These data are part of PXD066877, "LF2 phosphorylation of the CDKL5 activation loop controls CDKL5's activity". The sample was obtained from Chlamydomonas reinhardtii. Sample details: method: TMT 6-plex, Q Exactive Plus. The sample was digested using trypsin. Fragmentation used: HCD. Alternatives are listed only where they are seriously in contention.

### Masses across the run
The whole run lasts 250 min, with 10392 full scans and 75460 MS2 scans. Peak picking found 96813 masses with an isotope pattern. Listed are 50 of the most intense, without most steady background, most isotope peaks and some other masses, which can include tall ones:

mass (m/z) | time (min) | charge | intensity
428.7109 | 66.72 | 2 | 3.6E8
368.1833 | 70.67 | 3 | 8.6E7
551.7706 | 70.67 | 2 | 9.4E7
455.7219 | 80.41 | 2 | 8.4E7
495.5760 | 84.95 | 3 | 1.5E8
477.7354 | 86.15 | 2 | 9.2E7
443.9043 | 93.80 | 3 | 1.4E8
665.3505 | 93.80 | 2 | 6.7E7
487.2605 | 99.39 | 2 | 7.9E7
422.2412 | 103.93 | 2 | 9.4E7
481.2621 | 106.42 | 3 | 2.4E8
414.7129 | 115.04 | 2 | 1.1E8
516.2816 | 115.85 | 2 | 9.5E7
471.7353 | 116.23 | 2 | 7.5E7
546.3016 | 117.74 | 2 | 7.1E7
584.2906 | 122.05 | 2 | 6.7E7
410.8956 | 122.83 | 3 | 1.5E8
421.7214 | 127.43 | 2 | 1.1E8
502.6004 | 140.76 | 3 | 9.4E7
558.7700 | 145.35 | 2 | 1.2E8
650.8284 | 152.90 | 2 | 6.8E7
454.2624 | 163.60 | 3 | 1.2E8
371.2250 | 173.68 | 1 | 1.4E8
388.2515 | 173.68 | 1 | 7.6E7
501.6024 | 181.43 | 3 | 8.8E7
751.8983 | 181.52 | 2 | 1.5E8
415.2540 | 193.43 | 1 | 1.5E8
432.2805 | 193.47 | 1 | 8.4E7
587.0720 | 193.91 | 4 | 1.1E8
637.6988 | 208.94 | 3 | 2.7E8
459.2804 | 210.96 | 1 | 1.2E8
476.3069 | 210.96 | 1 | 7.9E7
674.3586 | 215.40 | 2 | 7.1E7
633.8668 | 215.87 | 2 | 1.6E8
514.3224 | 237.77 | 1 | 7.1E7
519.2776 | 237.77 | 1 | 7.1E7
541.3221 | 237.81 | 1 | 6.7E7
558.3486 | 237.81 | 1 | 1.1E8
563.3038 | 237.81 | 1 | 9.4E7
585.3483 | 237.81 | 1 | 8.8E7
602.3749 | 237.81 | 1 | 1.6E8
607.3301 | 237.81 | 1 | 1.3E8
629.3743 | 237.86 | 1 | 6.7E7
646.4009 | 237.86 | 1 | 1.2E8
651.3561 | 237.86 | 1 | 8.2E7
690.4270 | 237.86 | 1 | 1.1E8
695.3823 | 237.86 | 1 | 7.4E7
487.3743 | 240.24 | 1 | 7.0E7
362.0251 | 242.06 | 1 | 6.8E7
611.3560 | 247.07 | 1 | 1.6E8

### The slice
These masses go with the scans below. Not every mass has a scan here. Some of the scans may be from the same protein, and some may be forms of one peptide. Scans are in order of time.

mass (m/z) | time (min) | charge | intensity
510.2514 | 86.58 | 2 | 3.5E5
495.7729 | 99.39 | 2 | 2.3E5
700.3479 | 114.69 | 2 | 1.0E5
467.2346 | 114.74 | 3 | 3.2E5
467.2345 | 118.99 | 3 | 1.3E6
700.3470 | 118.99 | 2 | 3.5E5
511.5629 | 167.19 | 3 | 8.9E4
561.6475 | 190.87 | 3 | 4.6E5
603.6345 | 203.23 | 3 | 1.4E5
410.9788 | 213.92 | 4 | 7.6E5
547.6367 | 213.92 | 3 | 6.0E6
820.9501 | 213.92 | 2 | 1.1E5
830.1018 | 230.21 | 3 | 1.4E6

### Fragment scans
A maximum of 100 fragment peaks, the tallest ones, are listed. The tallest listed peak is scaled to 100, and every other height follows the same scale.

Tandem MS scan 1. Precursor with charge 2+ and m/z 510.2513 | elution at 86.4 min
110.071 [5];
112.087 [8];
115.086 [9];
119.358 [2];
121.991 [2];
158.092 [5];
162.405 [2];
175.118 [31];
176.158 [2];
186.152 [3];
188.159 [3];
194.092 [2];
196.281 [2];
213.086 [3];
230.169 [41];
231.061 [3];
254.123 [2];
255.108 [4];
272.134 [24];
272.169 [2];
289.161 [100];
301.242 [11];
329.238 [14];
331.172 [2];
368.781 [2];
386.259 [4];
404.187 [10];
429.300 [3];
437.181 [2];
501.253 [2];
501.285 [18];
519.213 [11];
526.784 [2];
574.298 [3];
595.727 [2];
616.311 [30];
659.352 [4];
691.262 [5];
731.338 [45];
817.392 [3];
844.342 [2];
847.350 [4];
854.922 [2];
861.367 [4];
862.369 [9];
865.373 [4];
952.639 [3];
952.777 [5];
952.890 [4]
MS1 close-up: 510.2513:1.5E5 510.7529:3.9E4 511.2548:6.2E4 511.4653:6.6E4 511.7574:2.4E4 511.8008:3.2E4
Matches:
  [TMT6plex]-VGDDDNR	99%
Source protein: Flagellar protofilament ribbon protein (RIB43a, Q9M6B0)
Fragment assignments:
175.118 → y1 +R
289.161 → y2 +N
404.187 → y3 +D
519.213 → y4 +D
691.262 → y6 +GD
329.238 → b1 +[TMT6plex]-V
386.259 → b2 +G
501.285 → b3 +D
616.311 → b4 +D
731.338 → b5 +D
158.092 → y1-NH3
272.134 → y2-NH3
301.242 → a1
231.061 → int. DD
112.087 → imm. R-NH3
230.169 → intact tag

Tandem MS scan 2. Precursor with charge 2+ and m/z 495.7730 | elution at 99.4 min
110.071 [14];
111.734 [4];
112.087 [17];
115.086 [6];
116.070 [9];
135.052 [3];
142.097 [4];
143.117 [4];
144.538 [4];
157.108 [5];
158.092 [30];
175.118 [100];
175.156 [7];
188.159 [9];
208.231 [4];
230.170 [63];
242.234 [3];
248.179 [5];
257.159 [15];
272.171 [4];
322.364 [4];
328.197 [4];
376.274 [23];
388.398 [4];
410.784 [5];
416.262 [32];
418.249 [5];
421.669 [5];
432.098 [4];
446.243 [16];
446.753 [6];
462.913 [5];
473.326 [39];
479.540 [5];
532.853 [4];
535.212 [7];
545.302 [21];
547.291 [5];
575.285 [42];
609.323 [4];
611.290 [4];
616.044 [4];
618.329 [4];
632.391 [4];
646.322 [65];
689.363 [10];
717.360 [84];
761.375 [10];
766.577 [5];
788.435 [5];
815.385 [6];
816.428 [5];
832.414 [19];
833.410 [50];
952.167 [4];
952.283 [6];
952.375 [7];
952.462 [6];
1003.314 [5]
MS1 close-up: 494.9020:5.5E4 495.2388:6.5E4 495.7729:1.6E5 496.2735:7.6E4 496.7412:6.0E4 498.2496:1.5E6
Matches:
  [TMT6plex]-SEEAAVR	95%
Source protein: Flagellar protofilament ribbon protein (RIB43a, Q9M6B0)
Fragment assignments:
175.118 → y1 +R
416.262 → y4 +AAV
545.302 → y5 +E
446.243 → b2 +[TMT6plex]-SE
575.285 → b3 +E
646.322 → b4 +A
717.360 → b5 +A
816.428 → b6 +V
157.108 → y1-H2O
158.092 → y1-NH3
257.159 → y2-NH3
328.197 → y3-NH3
418.249 → a2
547.291 → a3
618.329 → a4
689.363 → a5
788.435 → a6
112.087 → imm. R-NH3
230.170 → intact tag

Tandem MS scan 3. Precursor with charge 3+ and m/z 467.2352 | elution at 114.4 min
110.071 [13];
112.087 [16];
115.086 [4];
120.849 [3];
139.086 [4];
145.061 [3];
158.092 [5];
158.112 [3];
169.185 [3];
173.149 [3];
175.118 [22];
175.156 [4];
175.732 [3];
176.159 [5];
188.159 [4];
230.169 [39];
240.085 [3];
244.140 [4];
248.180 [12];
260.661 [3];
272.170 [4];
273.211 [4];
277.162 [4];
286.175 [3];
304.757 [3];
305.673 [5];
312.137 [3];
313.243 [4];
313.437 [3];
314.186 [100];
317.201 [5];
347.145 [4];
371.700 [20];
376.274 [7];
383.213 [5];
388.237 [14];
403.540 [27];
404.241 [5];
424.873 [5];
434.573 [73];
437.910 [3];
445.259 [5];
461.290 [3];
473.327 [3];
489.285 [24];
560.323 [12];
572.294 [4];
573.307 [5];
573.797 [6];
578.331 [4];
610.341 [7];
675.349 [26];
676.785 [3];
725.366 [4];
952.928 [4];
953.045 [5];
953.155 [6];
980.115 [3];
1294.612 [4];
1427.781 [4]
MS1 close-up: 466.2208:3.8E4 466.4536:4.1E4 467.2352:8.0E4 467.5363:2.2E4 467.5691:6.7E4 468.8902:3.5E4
Matches:
  [TMT6plex]-SATADGGLRS[Phospho]R	99%
Source protein: EF-hand domain-containing protein (CHLRE_12g545500v5, A0A2K3D6K7)
Fragment assignments:
175.118 → y1 +R
317.201 → b1 +[TMT6plex]-S
388.237 → b2 +A
489.285 → b3 +T
560.323 → b4 +A
675.349 → b5 +D
158.092 → y1-NH3
244.140 → y2-H3PO4
314.186 → y6-H3PO4++
371.700 → y7-H3PO4++
461.290 → a3
434.573 → parent-H3PO4+++
112.087 → imm. R-NH3
230.169 → intact tag

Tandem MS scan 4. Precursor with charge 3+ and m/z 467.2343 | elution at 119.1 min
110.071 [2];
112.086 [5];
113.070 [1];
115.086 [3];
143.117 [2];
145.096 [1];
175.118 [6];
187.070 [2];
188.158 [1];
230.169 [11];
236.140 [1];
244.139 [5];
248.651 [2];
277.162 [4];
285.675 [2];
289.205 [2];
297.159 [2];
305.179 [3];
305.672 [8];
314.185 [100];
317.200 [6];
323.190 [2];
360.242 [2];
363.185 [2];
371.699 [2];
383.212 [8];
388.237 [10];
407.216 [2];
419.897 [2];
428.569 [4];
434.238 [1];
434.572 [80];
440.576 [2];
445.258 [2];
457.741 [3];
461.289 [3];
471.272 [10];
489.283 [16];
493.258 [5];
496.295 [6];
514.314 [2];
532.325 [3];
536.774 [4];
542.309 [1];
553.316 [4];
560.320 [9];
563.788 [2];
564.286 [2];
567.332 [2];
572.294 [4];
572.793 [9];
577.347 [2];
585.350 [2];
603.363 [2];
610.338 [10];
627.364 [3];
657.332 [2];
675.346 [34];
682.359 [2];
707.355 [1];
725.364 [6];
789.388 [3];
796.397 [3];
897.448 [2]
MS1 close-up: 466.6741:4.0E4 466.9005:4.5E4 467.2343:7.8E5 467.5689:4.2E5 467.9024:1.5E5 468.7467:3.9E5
Same precursor as scan 3, but 5 min later. The peaks in common include scan 3's b1, b2, b3, b4, b5 and y1.
Matches:
  [TMT6plex]-SATADGGLRS[Phospho]R	99%
Source protein: EF-hand domain-containing protein (CHLRE_12g545500v5, A0A2K3D6K7)
Fragment assignments:
175.118 → y1 +R
317.200 → b1 +[TMT6plex]-S
388.237 → b2 +A
489.283 → b3 +T
560.320 → b4 +A
675.346 → b5 +D
789.388 → b7 +GG
244.139 → y2-H3PO4
285.675 → y5-H3PO4++
627.364 → y6-H3PO4
314.185 → y6-H3PO4++
371.699 → y7-H3PO4++
407.216 → y8-H3PO4++
457.741 → y9-H3PO4++
493.258 → y10-H3PO4++
471.272 → b3-H2O
542.309 → b4-H2O
657.332 → b5-H2O
289.205 → a1
360.242 → a2
461.289 → a3
532.325 → a4
434.572 → parent-H3PO4+++
187.070 → int. AD
112.086 → imm. R-NH3
230.169 → intact tag

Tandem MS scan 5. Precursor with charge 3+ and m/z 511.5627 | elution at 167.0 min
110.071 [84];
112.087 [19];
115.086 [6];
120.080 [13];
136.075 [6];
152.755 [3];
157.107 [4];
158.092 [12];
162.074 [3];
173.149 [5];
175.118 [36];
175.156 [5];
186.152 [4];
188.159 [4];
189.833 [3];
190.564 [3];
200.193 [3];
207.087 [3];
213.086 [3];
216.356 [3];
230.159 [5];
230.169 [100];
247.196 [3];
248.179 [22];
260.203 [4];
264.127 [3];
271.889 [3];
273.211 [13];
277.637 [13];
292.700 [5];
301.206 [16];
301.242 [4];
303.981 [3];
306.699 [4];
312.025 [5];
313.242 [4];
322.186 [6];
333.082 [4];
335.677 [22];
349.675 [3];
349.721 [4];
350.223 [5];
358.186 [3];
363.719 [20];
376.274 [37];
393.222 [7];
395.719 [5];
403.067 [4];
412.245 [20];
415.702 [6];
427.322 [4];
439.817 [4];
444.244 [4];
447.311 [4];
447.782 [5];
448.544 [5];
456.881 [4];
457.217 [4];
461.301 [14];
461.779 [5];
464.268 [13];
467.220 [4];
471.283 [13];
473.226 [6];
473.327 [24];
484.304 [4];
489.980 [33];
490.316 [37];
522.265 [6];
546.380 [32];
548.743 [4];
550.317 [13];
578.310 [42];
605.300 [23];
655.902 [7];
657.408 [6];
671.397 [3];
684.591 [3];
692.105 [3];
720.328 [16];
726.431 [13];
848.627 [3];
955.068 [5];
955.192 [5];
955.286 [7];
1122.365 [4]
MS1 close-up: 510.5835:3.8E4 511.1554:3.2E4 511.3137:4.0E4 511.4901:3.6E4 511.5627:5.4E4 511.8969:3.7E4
Matches:
  [TMT6plex]-AYNHDT[Phospho]EAFR	99%
Source protein: Flagellar protofilament ribbon protein (RIB43a, Q9M6B0)
Fragment assignments:
175.118 → y1 +R
322.186 → y2 +F
393.222 → y3 +A
522.265 → y4 +E
301.206 → b1 +[TMT6plex]-A
464.268 → b2 +Y
578.310 → b3 +N
358.186 → b4++ +H
415.702 → b5++ +D
157.107 → y1-H2O
158.092 → y1-NH3
605.300 → y5-H3PO4
720.328 → y6-H3PO4
349.675 → b4-NH3++
457.217 → b6-H3PO4++
273.211 → a1
550.317 → a3
110.071 → imm. H
112.087 → imm. R-NH3
120.080 → imm. F
136.075 → imm. Y
230.169 → intact tag

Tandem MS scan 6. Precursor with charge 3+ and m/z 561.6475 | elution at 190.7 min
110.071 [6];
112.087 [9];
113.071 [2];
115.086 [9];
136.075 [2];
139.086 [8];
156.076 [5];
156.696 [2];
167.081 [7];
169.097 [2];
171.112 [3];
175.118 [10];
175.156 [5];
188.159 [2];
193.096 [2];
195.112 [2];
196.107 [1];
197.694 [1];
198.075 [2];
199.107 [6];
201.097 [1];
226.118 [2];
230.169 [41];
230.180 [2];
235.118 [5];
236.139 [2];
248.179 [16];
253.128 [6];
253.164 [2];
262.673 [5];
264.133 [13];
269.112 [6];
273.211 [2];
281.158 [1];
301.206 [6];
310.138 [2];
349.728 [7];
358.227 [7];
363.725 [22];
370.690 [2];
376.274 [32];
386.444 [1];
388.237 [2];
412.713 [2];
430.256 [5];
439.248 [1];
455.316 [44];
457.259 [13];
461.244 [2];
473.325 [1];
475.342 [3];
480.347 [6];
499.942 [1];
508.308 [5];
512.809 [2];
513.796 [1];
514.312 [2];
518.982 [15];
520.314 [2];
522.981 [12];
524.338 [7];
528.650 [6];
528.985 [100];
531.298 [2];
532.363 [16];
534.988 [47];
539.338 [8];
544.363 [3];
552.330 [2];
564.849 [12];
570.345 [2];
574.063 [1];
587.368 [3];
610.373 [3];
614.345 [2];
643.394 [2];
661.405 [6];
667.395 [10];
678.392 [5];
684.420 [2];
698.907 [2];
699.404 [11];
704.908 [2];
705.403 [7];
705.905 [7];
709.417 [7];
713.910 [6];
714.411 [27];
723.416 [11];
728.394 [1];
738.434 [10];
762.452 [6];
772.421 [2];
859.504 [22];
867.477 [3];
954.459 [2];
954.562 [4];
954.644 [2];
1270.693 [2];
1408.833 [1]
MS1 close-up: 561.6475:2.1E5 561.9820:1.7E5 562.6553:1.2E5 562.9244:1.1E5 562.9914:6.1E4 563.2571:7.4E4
Matches:
  [TMT6plex]-ASS[Phospho]LRPTEGVK[TMT6plex]	98%
Source protein: EF-hand domain-containing protein (CHLRE_12g545500v5, A0A2K3D6K7)
Fragment assignments:
376.274 → y1 +K[TMT6plex]
475.342 → y2 +V
532.363 → y3 +G
661.405 → y4 +E
762.452 → y5 +T
859.504 → y6 +P
430.256 → y6++
508.308 → y7++ +R
564.849 → y8++ +L
301.206 → b1 +[TMT6plex]-A
388.237 → b2 +S
412.713 → b5++ +S[Phospho]LR
461.244 → b6++ +P
643.394 → y4-H2O
457.259 → b3-H3PO4
570.345 → b4-H3PO4
363.725 → b5-H3PO4++
273.211 → a1
528.985 → parent-H3PO4+++
112.087 → imm. R-NH3
230.169 → intact tag

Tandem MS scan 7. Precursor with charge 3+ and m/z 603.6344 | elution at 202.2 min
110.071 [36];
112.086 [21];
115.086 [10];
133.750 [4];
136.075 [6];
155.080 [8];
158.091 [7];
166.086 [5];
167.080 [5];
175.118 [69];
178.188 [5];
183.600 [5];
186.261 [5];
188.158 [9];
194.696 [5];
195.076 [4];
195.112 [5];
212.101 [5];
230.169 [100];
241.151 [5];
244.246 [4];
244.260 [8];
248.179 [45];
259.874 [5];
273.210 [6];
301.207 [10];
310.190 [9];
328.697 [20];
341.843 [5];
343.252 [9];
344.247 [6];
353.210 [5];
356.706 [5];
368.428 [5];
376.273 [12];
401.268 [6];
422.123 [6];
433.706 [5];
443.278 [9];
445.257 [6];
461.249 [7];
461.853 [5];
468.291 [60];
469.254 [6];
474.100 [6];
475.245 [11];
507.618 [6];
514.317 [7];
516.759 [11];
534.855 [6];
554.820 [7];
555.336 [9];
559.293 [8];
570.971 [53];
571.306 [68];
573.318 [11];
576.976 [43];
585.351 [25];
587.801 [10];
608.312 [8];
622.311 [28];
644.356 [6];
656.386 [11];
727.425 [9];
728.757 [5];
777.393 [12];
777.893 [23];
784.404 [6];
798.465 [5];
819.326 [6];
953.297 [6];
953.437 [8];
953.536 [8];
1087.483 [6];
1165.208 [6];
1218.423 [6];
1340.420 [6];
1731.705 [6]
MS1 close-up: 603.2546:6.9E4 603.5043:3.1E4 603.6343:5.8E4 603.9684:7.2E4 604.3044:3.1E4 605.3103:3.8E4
Matches:
  [TMT6plex]-LGAGAGAGGGGGS[Phospho]GAGRGGR	45%
Fragment assignments:
175.118 → y1 +R
445.257 → y4 +RGG
573.318 → y6 +AG
343.252 → b1 +[TMT6plex]-L
656.386 → b6
727.425 → b7 +A
158.091 → y1-NH3
570.971 → parent-H3PO4+++
112.086 → imm. R-NH3
230.169 → intact tag
571.306 → parent-H3PO4+++ 13C

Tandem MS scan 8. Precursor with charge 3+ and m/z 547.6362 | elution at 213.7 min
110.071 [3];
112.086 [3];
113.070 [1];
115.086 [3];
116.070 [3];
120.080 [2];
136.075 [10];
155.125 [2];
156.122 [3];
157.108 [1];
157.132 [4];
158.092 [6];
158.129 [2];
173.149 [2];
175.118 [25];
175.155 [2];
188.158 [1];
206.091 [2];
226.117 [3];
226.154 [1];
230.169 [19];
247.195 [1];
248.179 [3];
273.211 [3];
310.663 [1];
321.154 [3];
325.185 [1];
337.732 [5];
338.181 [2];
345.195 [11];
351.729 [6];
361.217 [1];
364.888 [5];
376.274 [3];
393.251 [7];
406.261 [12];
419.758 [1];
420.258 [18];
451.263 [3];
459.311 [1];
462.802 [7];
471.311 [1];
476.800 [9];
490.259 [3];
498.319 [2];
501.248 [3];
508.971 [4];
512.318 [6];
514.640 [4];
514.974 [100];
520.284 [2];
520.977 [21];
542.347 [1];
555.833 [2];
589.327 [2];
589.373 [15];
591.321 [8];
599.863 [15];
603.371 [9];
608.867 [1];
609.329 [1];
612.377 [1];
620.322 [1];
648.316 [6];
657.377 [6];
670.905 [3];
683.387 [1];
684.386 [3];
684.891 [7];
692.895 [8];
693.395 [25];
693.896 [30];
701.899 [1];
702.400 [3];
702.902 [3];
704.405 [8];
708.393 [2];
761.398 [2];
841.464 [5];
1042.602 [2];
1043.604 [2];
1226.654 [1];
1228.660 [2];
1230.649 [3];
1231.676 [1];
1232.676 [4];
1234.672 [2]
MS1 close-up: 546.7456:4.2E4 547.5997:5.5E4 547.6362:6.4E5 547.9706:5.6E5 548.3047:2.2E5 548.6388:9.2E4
Matches:
  [TMT6plex]-DK[TMT6plex]HLAS[Phospho]LYR	99%
Source protein: Flagellar protofilament ribbon protein (RIB43a, Q9M6B0)
Fragment assignments:
175.118 → y1 +R
338.181 → y2 +Y
451.263 → y3 +L
345.195 → b1 +[TMT6plex]-D
351.729 → b2++ +K[TMT6plex]
420.258 → b3++ +H
476.800 → b4++ +L
512.318 → b5++ +A
157.108 → y1-H2O
158.092 → y1-NH3
321.154 → y2-NH3
520.284 → y4-H3PO4
591.321 → y5-H3PO4
704.405 → y6-H3PO4
841.464 → y7-H3PO4
599.863 → y8-H3PO4++
603.371 → b7-H3PO4++
514.974 → parent-H3PO4+++
110.071 → imm. H
112.086 → imm. R-NH3
136.075 → imm. Y
230.169 → intact tag

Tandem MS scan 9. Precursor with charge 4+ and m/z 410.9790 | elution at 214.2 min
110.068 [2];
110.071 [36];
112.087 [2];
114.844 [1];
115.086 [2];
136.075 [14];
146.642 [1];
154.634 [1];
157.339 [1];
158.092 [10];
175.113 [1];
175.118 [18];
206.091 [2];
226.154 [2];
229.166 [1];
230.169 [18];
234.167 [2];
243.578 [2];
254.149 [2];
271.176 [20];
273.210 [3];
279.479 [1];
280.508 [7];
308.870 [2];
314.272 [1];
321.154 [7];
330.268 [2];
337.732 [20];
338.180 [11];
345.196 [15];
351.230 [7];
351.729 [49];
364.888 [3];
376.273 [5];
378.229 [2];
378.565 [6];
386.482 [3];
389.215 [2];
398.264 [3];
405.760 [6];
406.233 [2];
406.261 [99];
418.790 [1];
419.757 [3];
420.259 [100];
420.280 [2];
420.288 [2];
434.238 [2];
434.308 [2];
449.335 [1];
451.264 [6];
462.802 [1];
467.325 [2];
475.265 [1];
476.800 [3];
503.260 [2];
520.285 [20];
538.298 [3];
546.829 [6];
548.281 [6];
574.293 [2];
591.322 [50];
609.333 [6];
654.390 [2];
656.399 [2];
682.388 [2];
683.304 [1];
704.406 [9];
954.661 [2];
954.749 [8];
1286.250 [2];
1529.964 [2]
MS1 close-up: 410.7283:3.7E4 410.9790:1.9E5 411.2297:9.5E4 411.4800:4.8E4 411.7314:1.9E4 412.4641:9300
Same neutral mass as scan 8, at another charge. Recurring here: scan 8's b1, b2++, b3++, b4++, y1, y2 and y3.
Matches:
  [TMT6plex]-DK[TMT6plex]HLAS[Phospho]LYR	99%
Source protein: Flagellar protofilament ribbon protein (RIB43a, Q9M6B0)
Fragment assignments:
175.118 → y1 +R
338.180 → y2 +Y
451.264 → y3 +L
345.196 → b1 +[TMT6plex]-D
351.729 → b2++ +K[TMT6plex]
420.259 → b3++ +H
280.508 → b3+++
476.800 → b4++ +L
158.092 → y1-NH3
321.154 → y2-NH3
434.238 → y3-NH3
520.285 → y4-H3PO4
591.322 → y5-H3PO4
704.406 → y6-H3PO4
546.829 → b6-H3PO4++
386.482 → parent-H3PO4++++
110.071 → imm. H
112.087 → imm. R-NH3
136.075 → imm. Y
230.169 → intact tag

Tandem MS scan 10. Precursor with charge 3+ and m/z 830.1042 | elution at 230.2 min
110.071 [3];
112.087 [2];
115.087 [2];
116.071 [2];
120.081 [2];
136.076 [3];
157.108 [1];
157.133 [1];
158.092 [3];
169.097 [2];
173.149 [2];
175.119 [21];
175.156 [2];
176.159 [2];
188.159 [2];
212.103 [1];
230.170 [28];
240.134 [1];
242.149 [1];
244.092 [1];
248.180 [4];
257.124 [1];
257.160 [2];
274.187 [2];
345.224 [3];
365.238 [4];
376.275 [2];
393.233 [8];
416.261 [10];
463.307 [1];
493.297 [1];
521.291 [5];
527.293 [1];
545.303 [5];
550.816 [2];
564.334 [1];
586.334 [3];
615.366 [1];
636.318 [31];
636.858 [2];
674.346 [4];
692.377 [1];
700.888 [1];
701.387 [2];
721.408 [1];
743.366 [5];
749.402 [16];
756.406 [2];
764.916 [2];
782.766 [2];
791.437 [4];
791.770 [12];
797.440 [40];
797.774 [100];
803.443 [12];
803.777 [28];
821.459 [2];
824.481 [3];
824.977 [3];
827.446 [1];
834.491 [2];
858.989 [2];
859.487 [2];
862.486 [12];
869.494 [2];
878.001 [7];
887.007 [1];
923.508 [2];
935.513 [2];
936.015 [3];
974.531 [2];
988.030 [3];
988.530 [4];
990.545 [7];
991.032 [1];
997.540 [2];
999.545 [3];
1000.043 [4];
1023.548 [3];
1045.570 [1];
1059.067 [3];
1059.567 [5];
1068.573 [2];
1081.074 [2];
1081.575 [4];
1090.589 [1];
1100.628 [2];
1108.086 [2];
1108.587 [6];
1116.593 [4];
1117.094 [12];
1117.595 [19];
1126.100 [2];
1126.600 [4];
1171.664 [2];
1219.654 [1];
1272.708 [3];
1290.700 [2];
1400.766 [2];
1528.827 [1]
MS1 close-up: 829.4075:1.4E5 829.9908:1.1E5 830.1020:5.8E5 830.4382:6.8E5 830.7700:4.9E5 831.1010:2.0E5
Relative to scan 2, this peptide measures about 1497.76 Da heavier. The peaks in common include scan 2's y1, y4 and y5.
Matches:
  [TMT6plex]-YQDLLQQTAK[TMT6plex]S[Phospho]EEAAVR	99%
Source protein: Flagellar protofilament ribbon protein (RIB43a, Q9M6B0)
Fragment assignments:
175.119 → y1 +R
274.187 → y2 +V
345.224 → y3 +A
416.261 → y4 +A
545.303 → y5 +E
674.346 → y6 +E
393.233 → b1 +[TMT6plex]-Y
521.291 → b2 +Q
636.318 → b3 +D
749.402 → b4 +L
862.486 → b5 +L
990.545 → b6 +Q
1219.654 → b8 +QT
824.481 → b10++ +AK[TMT6plex]
157.108 → y1-H2O
158.092 → y1-NH3
257.160 → y2-NH3
527.293 → y5-H2O
743.366 → y7-H3PO4
1100.628 → y8-H3PO4
550.816 → y8-H3PO4++
1171.664 → y9-H3PO4
586.334 → y9-H3PO4++
1272.708 → y10-H3PO4
636.858 → y10-H3PO4++
1400.766 → y11-H3PO4
700.888 → y11-H3PO4++
1528.827 → y12-H3PO4
764.916 → y12-H3PO4++
821.459 → y13-H3PO4++
878.001 → y14-H3PO4++
935.513 → y15-H3PO4++
999.545 → y16-H3PO4++
858.989 → b11-H3PO4++
923.508 → b12-H3PO4++
988.030 → b13-H3PO4++
1023.548 → b14-H3PO4++
1059.067 → b15-H3PO4++
365.238 → a1
493.297 → a2
721.408 → a4
834.491 → a5
797.440 → parent-H3PO4+++
242.149 → int. LQ
244.092 → int. QD
257.124 → int. QQ
112.087 → imm. R-NH3
136.076 → imm. Y
230.170 → intact tag
701.387 → y11-H3PO4++ 13C
797.774 → parent-H3PO4+++ 13C
824.977 → b10++ 13C
859.487 → b11-H3PO4++ 13C
936.015 → y15-H3PO4++ 13C
988.530 → b13-H3PO4++ 13C
1000.043 → y16-H3PO4++ 13C
1059.567 → b15-H3PO4++ 13C

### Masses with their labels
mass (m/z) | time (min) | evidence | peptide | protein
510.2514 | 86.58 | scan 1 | [TMT6plex]-VGDDDNR | RIB43a
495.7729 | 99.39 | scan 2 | [TMT6plex]-SEEAAVR | RIB43a
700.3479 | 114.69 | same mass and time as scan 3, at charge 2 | [TMT6plex]-SATADGGLRS[Phospho]R | EF-hand domain-containing protein (A0A2K3D6K7)
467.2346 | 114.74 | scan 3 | [TMT6plex]-SATADGGLRS[Phospho]R | EF-hand domain-containing protein (A0A2K3D6K7)
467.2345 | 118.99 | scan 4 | [TMT6plex]-SATADGGLRS[Phospho]R | EF-hand domain-containing protein (A0A2K3D6K7)
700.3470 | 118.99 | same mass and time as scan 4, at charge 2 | [TMT6plex]-SATADGGLRS[Phospho]R | EF-hand domain-containing protein (A0A2K3D6K7)
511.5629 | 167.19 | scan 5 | [TMT6plex]-AYNHDT[Phospho]EAFR | RIB43a
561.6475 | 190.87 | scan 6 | [TMT6plex]-ASS[Phospho]LRPTEGVK[TMT6plex] | EF-hand domain-containing protein (A0A2K3D6K7)
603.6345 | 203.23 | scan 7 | [TMT6plex]-LGAGAGAGGGGGS[Phospho]GAGRGGR (only a guess) | -
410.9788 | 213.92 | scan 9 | [TMT6plex]-DK[TMT6plex]HLAS[Phospho]LYR | RIB43a
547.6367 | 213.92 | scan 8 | [TMT6plex]-DK[TMT6plex]HLAS[Phospho]LYR | RIB43a
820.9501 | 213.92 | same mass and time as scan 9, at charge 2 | [TMT6plex]-DK[TMT6plex]HLAS[Phospho]LYR | RIB43a
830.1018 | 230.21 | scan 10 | [TMT6plex]-YQDLLQQTAK[TMT6plex]S[Phospho]EEAAVR | RIB43a

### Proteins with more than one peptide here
- Scans 1, 2, 5, 8, 9 and 10: 5 peptides of Flagellar protofilament ribbon protein (RIB43a, Q9M6B0). These scans cover residues 79-88, 116-122, 180-196 and 343-351 of its 367 residues.
- Scans 3, 4 and 6: 2 peptides of EF-hand domain-containing protein (CHLRE_12g545500v5, A0A2K3D6K7). These scans cover residues 308-318 and 1633-1643 of its 1651 residues.